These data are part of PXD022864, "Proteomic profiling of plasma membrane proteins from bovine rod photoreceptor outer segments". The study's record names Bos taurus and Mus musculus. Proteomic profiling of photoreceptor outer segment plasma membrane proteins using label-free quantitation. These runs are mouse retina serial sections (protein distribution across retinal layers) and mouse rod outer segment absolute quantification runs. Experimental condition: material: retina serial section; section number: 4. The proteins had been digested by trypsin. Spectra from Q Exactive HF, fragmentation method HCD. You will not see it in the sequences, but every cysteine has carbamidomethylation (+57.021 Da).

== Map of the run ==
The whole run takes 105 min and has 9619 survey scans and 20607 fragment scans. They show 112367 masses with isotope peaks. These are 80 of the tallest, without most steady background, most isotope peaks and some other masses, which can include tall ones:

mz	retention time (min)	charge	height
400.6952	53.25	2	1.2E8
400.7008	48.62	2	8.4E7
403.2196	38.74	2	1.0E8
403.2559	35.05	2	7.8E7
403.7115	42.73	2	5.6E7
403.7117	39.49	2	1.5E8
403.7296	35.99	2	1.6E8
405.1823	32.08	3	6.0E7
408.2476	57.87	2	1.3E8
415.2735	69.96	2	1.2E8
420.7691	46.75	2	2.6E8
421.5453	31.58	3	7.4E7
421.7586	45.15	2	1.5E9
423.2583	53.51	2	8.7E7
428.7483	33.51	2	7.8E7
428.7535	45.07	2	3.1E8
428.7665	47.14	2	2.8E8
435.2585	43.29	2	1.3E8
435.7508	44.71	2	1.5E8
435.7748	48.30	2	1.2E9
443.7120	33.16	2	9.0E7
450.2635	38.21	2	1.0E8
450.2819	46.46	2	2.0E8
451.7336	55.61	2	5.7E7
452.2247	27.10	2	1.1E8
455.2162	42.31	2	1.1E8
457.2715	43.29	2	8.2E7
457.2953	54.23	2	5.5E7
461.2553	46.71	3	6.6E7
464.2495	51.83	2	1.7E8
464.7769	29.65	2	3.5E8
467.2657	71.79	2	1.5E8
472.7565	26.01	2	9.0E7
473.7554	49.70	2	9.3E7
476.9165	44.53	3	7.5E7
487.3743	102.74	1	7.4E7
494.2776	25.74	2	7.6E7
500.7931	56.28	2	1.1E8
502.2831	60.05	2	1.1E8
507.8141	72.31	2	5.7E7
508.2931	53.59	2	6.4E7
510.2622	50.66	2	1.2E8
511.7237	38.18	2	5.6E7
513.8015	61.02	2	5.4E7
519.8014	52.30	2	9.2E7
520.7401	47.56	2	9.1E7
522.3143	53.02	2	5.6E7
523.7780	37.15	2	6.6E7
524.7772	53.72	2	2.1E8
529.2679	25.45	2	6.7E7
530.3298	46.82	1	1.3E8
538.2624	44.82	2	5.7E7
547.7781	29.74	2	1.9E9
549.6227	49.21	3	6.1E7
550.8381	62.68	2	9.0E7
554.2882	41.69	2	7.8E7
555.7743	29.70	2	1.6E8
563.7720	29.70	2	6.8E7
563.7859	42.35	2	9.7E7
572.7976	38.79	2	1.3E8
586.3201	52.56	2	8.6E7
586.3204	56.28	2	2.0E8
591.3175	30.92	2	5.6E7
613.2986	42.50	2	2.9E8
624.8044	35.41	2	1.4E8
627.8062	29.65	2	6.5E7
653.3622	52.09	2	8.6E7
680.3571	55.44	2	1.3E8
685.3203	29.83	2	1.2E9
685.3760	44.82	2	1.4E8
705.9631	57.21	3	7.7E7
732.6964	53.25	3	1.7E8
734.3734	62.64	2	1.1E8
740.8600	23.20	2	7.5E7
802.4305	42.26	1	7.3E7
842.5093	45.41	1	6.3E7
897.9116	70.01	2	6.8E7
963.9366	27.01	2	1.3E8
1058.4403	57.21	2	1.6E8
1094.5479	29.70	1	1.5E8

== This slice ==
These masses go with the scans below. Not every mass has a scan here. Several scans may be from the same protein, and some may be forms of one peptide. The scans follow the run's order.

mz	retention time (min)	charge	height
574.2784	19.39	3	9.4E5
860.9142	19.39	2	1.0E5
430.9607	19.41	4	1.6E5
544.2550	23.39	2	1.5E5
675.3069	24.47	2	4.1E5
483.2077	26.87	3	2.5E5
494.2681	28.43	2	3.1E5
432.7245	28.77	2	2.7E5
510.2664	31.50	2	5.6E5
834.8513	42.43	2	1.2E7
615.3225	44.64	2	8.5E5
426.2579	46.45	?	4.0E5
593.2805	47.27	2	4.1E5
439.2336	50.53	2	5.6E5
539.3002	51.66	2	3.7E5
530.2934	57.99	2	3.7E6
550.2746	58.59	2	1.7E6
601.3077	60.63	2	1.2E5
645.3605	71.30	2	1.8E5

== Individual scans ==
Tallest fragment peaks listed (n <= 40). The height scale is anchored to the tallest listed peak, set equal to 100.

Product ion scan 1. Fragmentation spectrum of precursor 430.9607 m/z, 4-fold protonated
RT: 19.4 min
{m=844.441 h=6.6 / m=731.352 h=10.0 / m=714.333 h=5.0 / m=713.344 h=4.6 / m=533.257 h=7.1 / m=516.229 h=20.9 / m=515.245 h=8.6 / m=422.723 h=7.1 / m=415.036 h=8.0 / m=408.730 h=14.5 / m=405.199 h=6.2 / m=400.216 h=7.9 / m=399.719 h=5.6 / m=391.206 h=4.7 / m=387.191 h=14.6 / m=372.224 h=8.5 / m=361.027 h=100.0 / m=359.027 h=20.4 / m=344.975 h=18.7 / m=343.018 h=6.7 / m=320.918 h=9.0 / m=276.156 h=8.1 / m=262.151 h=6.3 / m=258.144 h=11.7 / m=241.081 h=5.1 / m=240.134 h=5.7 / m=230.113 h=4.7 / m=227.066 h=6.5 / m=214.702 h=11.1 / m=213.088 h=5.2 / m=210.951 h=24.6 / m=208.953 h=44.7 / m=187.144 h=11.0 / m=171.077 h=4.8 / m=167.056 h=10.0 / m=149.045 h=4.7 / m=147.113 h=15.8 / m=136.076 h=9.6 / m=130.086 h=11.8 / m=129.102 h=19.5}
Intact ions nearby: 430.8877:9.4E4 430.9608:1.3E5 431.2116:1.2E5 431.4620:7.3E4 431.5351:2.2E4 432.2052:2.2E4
Fragment matches:
y4-NH3: 516.229
y1-H2O: 129.102
y1: 147.113
y3-H2O: 387.191
y1-NH3: 130.086
y2-H2O: 258.144
b6: 731.352
y4-H2O: 515.245
b3: 372.224
y2: 276.156
b7++: 422.723
y4: 533.257
b7: 844.441
y3: 405.199
b6-NH3: 714.333
b6-H2O: 713.344
Proposed sequence: KDKEETIQDTQEEK
Confidence: confident, 99%

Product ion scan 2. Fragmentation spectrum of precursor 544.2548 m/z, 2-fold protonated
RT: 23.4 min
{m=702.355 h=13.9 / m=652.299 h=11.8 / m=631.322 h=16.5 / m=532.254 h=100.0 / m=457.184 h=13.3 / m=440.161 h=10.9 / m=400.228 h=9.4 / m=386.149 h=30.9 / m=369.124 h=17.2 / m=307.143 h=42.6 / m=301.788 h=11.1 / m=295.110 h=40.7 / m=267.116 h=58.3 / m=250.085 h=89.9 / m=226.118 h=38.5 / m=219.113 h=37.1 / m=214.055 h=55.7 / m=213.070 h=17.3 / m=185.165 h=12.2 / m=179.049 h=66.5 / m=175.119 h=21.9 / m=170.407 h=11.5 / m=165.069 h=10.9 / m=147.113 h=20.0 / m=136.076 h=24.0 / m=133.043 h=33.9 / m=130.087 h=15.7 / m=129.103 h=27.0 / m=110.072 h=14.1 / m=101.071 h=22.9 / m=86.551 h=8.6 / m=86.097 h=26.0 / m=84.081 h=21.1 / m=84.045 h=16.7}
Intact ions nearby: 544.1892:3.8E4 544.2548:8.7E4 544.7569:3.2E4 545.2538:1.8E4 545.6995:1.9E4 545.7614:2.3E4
Fragment matches:
y4: 532.254
y2: 307.143
a1: 133.043
b3: 386.149
y1-H2O: 129.103
Imm-Q: 101.071
Imm-K-NH3: 84.081
y1: 147.113
b3-NH3: 369.124
Imm-Q-NH3: 84.045
y5: 631.322
y1-NH3: 130.087
y6: 702.355
b4: 457.184
b4-NH3: 440.161
Proposed sequence: CPQAVPQCK
Confidence: confident, 99%

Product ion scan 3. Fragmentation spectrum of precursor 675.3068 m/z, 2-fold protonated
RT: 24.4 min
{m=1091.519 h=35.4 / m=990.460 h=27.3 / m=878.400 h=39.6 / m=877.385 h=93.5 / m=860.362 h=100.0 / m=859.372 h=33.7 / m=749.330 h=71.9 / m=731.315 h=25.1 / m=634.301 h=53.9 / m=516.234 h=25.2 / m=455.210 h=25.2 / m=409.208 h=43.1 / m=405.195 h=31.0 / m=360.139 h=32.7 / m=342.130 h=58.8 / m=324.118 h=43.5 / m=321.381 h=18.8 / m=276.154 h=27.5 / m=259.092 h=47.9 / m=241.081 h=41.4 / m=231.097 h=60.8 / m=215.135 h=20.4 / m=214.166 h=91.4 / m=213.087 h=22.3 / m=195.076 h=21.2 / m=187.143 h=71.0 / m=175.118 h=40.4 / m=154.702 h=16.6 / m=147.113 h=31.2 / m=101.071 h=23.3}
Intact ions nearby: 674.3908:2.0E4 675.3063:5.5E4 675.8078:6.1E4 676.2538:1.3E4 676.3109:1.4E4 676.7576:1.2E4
Against scan 1, the neutral mass is about 371.21 Da lighter. The peaks in common include scan 1's y1, y2 and y3. Moved by the same mass: scan 1's b6 to 360.139 (b3 here).
Fragment matches:
y7-NH3: 860.362
y7: 877.385
y6: 749.330
a2: 231.097
b3-H2O: 342.130
y5: 634.301
b2: 259.092
b2-H2O: 241.081
y9: 1091.519
y7-H2O: 859.372
b3: 360.139
y1: 147.113
y3: 405.195
y2: 276.154
y8: 990.460
b4-H2O: 455.210
y4-NH3: 516.234
y6-H2O: 731.315
Imm-Q: 101.071
Proposed sequence: EETIQDTQEEK
Confidence: confident, 99%

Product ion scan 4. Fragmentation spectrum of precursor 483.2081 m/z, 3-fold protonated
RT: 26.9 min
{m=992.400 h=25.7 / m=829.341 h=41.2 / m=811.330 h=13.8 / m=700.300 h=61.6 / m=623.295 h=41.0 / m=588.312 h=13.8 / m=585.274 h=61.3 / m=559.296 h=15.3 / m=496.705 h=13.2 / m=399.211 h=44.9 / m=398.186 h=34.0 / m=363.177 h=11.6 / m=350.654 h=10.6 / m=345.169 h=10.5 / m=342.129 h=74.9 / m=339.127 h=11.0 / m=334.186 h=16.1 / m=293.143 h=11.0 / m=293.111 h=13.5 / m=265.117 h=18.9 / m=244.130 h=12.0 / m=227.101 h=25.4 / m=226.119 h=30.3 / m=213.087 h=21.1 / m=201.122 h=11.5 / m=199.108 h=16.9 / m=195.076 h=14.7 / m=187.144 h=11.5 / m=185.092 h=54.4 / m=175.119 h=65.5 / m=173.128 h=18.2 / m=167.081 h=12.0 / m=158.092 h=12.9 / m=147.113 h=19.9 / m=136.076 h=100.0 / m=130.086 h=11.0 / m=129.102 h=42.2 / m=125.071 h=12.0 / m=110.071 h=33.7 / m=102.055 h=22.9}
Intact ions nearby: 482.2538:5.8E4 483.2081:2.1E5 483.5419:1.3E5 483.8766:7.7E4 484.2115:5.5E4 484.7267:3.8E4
Fragment matches:
Imm-Y: 136.076
y1: 175.119
y6: 700.300
y5: 585.274
a2: 185.092
y3: 399.211
y7: 829.341
Imm-H: 110.071
internal SGV-H2O: 226.119
y8: 992.400
Imm-E: 102.055
b2: 213.087
internal YE-CO: 265.117
b2-H2O: 195.076
y7-H2O: 811.330
internal YE: 293.111
y8++: 496.705
y1-NH3: 158.092
internal SGV: 244.130
b4-H2O: 339.127
y5++: 293.143
y6++: 350.654
Proposed sequence: DPSGVYEDGESHR
Confidence: confident, 99%

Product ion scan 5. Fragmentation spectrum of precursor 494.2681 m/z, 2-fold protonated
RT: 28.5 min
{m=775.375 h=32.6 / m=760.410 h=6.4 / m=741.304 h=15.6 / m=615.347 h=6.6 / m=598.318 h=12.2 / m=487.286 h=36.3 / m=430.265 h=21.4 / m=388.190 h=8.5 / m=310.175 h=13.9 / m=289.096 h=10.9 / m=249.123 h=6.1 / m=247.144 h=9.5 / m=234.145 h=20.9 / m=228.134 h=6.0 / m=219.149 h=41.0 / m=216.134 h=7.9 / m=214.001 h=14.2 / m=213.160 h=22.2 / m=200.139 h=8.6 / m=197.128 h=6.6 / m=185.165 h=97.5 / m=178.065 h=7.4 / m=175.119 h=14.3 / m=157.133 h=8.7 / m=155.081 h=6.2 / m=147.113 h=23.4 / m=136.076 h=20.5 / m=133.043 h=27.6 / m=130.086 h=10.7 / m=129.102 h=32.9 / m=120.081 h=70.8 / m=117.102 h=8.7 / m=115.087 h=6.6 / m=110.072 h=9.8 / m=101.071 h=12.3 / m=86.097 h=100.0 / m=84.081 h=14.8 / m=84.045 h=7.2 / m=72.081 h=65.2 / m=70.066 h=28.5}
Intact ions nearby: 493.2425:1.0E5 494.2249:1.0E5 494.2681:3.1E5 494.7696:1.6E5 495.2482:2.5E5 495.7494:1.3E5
Fragment matches:
Imm-L/I: 86.097
a2: 185.165
Imm-V: 72.081
y5: 487.286
y1-H2O: 129.102
y7: 775.375
Imm-P: 70.066
Imm-C(cam): 133.043
y1: 147.113
b2: 213.160
y4: 430.265
y2: 234.145
Imm-K-NH3: 84.081
Imm-Q: 101.071
y6-NH3: 598.318
internal CQ: 289.096
y1-NH3: 130.086
y7++: 388.190
y2-H2O: 216.134
Imm-Q-NH3: 84.045
internal PV: 197.128
y6: 615.347
internal GP: 155.081
Proposed sequence: LVCQGPVSK
Confidence: confident, 99%

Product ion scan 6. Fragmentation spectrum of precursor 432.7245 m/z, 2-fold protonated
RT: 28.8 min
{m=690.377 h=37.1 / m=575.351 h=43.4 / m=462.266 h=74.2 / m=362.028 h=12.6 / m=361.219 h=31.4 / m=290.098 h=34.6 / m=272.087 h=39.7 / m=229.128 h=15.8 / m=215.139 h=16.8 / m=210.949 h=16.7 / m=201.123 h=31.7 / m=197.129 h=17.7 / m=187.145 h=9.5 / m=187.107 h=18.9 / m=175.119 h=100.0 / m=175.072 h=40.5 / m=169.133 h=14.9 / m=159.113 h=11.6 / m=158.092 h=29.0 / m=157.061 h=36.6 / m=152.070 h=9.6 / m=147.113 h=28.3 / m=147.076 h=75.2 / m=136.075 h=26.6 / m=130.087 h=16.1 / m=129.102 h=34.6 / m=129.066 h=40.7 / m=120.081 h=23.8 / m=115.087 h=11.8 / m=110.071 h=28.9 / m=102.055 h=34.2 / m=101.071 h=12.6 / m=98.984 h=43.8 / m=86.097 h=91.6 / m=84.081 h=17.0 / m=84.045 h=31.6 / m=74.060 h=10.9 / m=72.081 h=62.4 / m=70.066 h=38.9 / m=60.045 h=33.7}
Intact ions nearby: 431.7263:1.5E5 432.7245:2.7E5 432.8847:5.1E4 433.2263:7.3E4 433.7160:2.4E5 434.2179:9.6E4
Fragment matches:
y1: 175.119
Imm-L/I: 86.097
a2: 147.076
y4: 462.266
Imm-V: 72.081
y5: 575.351
b2: 175.072
b3-H2O: 272.087
y6: 690.377
b2-H2O: 157.061
b3: 290.098
a1: 60.045
y3: 361.219
y1-NH3: 158.092
internal SV: 187.107
internal LT-H2O: 197.129
internal LT: 215.139
internal SV-CO: 159.113
Imm-T: 74.060
internal LT-CO: 187.145
Proposed sequence: SSDLTSVR
Confidence: confident, 99%

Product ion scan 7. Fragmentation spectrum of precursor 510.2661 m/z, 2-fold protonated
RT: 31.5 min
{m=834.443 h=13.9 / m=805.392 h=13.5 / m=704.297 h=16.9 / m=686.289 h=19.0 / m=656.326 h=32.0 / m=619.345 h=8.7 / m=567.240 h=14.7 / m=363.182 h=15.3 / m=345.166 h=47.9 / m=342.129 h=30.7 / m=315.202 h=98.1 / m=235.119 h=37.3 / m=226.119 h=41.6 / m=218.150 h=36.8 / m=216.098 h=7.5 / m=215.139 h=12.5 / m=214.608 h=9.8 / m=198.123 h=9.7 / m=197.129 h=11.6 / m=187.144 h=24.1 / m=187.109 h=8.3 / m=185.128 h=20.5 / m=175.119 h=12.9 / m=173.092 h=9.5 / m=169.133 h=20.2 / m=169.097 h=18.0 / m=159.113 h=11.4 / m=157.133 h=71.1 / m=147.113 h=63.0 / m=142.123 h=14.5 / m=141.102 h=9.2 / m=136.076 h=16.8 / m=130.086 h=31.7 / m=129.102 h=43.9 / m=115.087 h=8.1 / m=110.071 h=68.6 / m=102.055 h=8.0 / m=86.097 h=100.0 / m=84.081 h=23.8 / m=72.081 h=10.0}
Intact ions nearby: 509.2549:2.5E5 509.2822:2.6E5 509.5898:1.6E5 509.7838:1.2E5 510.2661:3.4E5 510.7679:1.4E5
Fragment matches:
Imm-L/I: 86.097
y1: 147.113
y1-H2O: 129.102
y2: 218.150
y1-NH3: 130.086
a2: 187.144
Imm-K-NH3: 84.081
y7: 805.392
b2: 215.139
b2-H2O: 197.129
Imm-E: 102.055
Proposed sequence: LTSEEIEAK
Confidence: fairly confident, 90%

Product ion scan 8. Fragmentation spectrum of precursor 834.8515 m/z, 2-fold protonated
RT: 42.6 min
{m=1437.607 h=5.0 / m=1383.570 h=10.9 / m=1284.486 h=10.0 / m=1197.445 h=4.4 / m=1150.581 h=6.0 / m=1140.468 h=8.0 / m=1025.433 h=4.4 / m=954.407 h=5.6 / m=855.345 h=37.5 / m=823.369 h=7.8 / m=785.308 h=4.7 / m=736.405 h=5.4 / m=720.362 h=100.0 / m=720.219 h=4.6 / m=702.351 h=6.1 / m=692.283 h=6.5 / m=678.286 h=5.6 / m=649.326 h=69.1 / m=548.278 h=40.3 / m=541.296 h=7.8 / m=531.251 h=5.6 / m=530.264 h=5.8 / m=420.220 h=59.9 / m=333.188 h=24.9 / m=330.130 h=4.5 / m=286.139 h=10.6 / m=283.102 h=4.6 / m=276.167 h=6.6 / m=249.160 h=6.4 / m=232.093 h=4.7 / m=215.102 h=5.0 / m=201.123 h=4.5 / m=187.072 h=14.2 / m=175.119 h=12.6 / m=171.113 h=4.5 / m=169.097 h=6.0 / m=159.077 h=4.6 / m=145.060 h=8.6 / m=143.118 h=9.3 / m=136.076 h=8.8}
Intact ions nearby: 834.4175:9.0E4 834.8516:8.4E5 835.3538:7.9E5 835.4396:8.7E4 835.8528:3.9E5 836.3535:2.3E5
Fragment matches: no assignments
Proposed sequence: unknown

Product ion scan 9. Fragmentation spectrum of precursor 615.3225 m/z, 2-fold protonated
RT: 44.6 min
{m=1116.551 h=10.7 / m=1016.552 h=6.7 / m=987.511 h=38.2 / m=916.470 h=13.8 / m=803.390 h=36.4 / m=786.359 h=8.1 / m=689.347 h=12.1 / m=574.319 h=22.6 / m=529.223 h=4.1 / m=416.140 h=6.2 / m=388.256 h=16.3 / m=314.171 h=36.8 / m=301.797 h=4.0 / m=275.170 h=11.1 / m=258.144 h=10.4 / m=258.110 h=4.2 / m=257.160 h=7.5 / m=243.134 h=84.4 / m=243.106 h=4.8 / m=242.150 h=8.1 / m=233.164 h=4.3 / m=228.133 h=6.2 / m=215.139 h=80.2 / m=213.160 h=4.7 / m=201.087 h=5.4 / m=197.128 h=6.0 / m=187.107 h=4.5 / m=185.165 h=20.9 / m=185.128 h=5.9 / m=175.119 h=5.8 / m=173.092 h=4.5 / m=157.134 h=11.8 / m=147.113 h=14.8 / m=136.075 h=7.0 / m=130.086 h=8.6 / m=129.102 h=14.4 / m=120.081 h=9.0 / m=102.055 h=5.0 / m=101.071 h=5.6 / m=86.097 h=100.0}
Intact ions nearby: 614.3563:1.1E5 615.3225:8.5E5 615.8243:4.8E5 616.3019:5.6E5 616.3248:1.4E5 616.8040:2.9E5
Fragment matches:
Imm-L/I: 86.097
b2: 243.134
a2: 215.139
y9: 987.511
b3: 314.171
y7: 803.390
y5: 574.319
y3: 388.256
y1: 147.113
y1-H2O: 129.102
y8: 916.470
y6: 689.347
internal AL-CO: 157.134
y2: 275.170
y10: 1116.551
y2-NH3: 258.144
y1-NH3: 130.086
internal LQ: 242.150
y7-NH3: 786.359
y2-H2O: 257.160
internal LN: 228.133
internal NDGE: 416.140
internal AL: 185.128
Imm-Q: 101.071
internal EA: 201.087
Imm-E: 102.055
internal EA-CO: 173.092
Proposed sequence: IEALNDGELQK
Confidence: confident, 99%

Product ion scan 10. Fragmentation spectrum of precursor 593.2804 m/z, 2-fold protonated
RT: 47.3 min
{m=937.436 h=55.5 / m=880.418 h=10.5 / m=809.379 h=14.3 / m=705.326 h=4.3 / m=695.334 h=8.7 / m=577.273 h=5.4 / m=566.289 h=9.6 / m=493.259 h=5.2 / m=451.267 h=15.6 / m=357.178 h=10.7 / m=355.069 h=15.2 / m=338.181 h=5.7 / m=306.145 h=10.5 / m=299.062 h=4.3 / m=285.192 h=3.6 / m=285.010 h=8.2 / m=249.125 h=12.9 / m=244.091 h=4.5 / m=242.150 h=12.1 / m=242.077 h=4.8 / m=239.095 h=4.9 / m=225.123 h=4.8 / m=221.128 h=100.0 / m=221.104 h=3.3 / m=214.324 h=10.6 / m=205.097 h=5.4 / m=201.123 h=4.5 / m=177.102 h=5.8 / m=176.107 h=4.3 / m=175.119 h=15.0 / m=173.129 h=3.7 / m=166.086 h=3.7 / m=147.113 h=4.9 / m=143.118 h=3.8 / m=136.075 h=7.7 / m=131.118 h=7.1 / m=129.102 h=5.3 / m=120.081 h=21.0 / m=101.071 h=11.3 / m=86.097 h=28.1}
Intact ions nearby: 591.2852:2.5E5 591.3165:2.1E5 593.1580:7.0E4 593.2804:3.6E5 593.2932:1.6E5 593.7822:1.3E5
Fragment matches:
a2: 221.128
y8: 937.436
Imm-L/I: 86.097
Imm-F: 120.081
y3: 451.267
y1: 175.119
y6: 809.379
b2: 249.125
b3: 306.145
y7: 880.418
y4: 566.289
y5: 695.334
Imm-Y: 136.075
internal FG-CO: 177.102
y2: 338.181
internal FG: 205.097
internal NE: 244.091
Proposed sequence: TFGANEDIYR
Confidence: confident, 99%

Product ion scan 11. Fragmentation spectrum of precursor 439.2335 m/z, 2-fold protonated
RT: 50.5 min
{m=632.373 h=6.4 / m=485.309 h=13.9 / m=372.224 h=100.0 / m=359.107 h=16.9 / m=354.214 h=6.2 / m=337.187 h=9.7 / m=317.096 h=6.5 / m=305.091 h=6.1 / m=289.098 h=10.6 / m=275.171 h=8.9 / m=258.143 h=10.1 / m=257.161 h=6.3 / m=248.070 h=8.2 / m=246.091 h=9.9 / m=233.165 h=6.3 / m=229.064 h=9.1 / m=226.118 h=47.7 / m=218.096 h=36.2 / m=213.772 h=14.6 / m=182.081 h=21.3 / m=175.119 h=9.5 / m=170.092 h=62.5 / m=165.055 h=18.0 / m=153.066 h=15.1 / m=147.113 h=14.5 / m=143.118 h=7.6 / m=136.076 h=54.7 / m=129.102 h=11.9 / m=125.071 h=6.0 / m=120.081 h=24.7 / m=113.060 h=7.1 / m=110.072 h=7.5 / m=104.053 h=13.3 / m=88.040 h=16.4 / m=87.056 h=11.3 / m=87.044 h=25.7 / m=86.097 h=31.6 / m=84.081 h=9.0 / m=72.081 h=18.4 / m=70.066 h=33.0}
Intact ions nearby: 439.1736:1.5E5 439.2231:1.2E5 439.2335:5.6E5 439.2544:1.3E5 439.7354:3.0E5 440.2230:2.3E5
Fragment matches:
y3: 372.224
internal PQ: 226.118
a2: 218.096
Imm-P: 70.066
Imm-L/I: 86.097
Imm-F: 120.081
y1: 147.113
y4: 485.309
Imm-M: 104.053
y1-H2O: 129.102
a1: 87.056
y2-NH3: 258.143
b2: 246.091
b2-NH3: 229.064
Imm-K-NH3: 84.081
y2: 275.171
y5: 632.373
y2-H2O: 257.161
y3-H2O: 354.214
Proposed sequence: NMFLPQK
Confidence: confident, 99%

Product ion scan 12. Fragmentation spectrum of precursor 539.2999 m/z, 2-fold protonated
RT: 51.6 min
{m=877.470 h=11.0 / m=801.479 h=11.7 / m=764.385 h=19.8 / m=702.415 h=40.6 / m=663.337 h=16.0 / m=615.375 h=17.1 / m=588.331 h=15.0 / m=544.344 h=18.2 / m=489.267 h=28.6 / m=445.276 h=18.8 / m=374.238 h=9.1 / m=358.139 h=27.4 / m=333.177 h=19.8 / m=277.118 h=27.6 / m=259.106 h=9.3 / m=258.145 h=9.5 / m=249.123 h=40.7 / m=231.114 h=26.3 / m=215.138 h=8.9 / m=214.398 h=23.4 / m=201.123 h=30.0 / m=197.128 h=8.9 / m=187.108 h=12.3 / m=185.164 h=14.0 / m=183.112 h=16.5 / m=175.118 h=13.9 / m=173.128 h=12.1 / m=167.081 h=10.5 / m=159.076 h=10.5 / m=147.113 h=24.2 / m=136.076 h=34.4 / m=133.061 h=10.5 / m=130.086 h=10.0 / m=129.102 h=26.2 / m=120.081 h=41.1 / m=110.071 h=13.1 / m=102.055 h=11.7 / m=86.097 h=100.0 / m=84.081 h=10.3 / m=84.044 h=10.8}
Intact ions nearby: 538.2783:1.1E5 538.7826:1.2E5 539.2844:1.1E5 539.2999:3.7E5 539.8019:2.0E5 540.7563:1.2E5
Fragment matches:
Imm-F: 120.081
a2: 249.123
y7: 702.415
b2: 277.118
y1-H2O: 129.102
y1: 147.113
y4: 445.276
y5: 544.344
y6: 615.375
y8: 801.479
a1: 102.055
Imm-E-H2O: 84.044
Imm-K-NH3: 84.081
y1-NH3: 130.086
internal VSA: 258.145
b2-H2O: 259.106
y3: 374.238
Proposed sequence: EFVSAVAQVK
Confidence: confident, 99%

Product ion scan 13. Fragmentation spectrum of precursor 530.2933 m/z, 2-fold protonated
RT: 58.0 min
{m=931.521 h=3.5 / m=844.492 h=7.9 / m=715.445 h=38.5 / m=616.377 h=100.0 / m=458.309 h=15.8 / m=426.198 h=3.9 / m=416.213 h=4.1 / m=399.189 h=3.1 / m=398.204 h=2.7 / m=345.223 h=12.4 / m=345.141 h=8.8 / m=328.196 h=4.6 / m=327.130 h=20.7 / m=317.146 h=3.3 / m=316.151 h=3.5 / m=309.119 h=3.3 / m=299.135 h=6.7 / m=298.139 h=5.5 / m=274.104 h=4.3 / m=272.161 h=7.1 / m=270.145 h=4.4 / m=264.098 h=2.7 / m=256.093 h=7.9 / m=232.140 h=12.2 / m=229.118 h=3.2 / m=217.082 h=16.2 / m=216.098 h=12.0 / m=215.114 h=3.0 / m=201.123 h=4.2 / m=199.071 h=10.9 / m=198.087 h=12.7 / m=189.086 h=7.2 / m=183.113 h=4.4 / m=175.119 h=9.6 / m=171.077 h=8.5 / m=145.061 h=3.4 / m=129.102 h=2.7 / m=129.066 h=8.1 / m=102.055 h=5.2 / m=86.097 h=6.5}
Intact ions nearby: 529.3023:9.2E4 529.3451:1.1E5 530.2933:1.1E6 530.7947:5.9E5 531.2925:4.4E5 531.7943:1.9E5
Fragment matches:
y6: 616.377
y7: 715.445
b4-H2O: 327.130
internal SE: 217.082
y4: 458.309
b3-H2O: 198.087
y3: 345.223
y2: 232.140
b3: 216.098
internal SE-H2O: 199.071
y1: 175.119
b4: 345.141
b2: 129.066
internal GSE-H2O: 256.093
y8: 844.492
internal SE-CO: 189.086
internal SAL: 272.161
Imm-L/I: 86.097
internal SEV-H2O: 298.139
Imm-E: 102.055
y3-NH3: 328.196
internal GSE: 274.104
internal EV-CO: 201.123
b5-H2O: 426.198
y9: 931.521
internal SEV: 316.151
internal GS: 145.061
a4: 317.146
internal EV: 229.118
y2-NH3: 215.114
Proposed sequence: AGSEVSALLGR
Confidence: confident, 99%

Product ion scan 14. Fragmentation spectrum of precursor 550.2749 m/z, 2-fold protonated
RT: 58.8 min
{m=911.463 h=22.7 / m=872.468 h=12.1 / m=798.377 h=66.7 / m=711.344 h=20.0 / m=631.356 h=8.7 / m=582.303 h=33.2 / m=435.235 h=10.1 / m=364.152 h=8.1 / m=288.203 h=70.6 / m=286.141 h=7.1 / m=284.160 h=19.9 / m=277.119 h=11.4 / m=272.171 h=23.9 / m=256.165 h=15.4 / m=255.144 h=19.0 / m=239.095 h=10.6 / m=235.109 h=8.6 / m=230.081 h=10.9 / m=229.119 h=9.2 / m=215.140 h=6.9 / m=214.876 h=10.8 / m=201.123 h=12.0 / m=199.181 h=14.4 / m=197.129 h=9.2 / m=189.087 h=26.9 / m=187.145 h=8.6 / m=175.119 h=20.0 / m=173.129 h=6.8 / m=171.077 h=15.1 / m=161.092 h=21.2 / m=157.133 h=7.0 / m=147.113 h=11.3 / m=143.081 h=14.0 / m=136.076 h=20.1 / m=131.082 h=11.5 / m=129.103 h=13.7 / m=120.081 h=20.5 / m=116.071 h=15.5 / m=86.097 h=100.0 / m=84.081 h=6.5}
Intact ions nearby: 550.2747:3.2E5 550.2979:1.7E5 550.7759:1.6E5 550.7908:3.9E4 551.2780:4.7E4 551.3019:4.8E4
Fragment matches:
Imm-L/I: 86.097
y6: 798.377
y4: 582.303
b2: 189.087
y2: 272.171
y7: 911.463
a2: 161.092
Imm-F: 120.081
Imm-Y: 136.076
y1: 175.119
y5: 711.344
b3-H2O: 284.160
y2-NH3: 255.144
b2-H2O: 171.077
internal LS: 201.123
internal EF: 277.119
y3: 435.235
internal TL-H2O: 197.129
internal TL-CO: 187.145
internal SEF: 364.152
internal TL: 215.140
internal LS-CO: 173.129
Proposed sequence: STLSEFYPR
Confidence: confident, 99%

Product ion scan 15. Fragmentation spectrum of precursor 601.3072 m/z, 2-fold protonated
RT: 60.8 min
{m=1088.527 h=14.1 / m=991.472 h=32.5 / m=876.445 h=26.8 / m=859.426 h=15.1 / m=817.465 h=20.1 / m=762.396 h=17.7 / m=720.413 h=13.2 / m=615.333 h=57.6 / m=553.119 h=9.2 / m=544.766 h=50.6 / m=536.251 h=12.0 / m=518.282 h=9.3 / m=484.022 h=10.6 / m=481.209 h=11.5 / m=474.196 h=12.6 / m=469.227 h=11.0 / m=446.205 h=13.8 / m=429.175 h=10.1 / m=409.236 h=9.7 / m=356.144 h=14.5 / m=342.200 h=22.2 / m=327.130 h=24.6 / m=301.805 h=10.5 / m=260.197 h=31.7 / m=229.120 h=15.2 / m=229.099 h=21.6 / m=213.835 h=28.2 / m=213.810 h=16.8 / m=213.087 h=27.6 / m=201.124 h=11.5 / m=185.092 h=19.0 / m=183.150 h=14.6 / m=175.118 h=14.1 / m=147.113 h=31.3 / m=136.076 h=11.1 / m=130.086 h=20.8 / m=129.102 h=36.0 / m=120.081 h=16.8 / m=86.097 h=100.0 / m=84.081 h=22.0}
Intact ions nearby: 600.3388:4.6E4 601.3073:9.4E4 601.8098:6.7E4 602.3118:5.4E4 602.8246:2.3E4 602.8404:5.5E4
Fragment matches:
Imm-L/I: 86.097
y5: 615.333
y9++: 544.766
y1-H2O: 129.102
y8: 991.472
y2: 260.197
y1: 147.113
internal PD: 213.087
y7: 876.445
internal PDN: 327.130
Imm-K-NH3: 84.081
y1-NH3: 130.086
internal PD-CO: 185.092
y6: 762.396
Imm-F: 120.081
y7-NH3: 859.426
a2: 183.150
internal PEE: 356.144
y9: 1088.527
internal PDNF: 474.196
y9-NH3++: 536.251
internal PEEL: 469.227
y4: 518.282
Proposed sequence: IPDNFPEELK
Confidence: confident, 99%

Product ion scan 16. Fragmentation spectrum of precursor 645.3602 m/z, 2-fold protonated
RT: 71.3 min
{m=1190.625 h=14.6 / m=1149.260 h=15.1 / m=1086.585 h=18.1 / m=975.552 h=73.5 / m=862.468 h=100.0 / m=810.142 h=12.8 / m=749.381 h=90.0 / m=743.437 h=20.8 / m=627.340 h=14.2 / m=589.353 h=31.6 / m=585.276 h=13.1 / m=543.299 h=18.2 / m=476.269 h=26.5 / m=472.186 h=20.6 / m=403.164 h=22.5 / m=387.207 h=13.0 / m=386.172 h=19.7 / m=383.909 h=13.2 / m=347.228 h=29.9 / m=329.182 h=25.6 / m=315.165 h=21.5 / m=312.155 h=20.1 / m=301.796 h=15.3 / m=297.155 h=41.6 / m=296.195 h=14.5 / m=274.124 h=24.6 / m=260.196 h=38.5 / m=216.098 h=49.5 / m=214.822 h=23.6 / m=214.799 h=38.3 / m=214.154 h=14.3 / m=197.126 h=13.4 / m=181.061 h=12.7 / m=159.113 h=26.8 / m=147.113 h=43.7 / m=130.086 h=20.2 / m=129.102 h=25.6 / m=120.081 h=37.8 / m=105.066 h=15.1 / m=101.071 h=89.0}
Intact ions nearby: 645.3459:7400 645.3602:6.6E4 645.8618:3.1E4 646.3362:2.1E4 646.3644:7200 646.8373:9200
Fragment matches:
y7: 862.468
y6: 749.381
Imm-Q: 101.071
y8: 975.552
internal SQ: 216.098
y1: 147.113
b3-H2O: 297.155
y2: 260.196
y5: 589.353
y3: 347.228
a2: 159.113
y4: 476.269
internal SQL: 329.182
y1-H2O: 129.102
internal LC: 274.124
internal CLE: 403.164
b3: 315.165
y1-NH3: 130.086
y9-H2O++: 543.299
y9-NH3: 1086.585
internal LLC: 387.207
Proposed sequence: VSQLLCLESIK
Confidence: confident, 99%

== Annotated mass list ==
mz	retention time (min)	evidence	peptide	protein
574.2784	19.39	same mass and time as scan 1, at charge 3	KDKEETIQDTQEEK	Epb41l2
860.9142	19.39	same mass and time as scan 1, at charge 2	KDKEETIQDTQEEK	Epb41l2
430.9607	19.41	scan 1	KDKEETIQDTQEEK	Epb41l2
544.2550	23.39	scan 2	CPQAVPQCK	Lrit2
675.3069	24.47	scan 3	EETIQDTQEEK	Epb41l2
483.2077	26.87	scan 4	DPSGVYEDGESHR	Lrit2
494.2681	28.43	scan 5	LVCQGPVSK	Lrit2
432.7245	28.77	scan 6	SSDLTSVR	Acbd5
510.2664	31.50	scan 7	LTSEEIEAK	Cul5
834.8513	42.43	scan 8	unassigned	-
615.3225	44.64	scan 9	IEALNDGELQK	St13
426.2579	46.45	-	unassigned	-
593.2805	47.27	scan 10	TFGANEDIYR	Fryl
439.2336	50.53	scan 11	NMFLPQK	Cul5
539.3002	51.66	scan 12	EFVSAVAQVK	Fryl
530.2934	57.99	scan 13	AGSEVSALLGR	Atp5f1b
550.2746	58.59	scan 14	STLSEFYPR	Atp6v1b2
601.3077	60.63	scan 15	IPDNFPEELK	Lrit2
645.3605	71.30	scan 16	VSQLLCLESIK	Arl6

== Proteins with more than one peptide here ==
- Scans 1 and 3: 2 peptides of Band 4.1-like protein 2 (Epb41l2, O70318). These scans cover residues 164-177 of its 988 residues.
- Scans 2, 4, 5 and 15: 4 peptides of Leucine-rich repeat, immunoglobulin-like domain and transmembrane domain-containing protein 2 (Lrit2, Q6PFC5). These scans cover residues 49-58, 229-237, 509-517 and 523-535 of its 549 residues.
- Scans 7 and 11: 2 peptides of Cullin-5 (Cul5, Q9D5V5). These scans cover residues 425-433 and 744-750 of its 780 residues.
- Scans 10 and 12: 2 peptides of FRY like transcription coactivator (Fryl, F8VQ05). These scans cover residues 2806-2815 and 2910-2919 of its 3007 residues.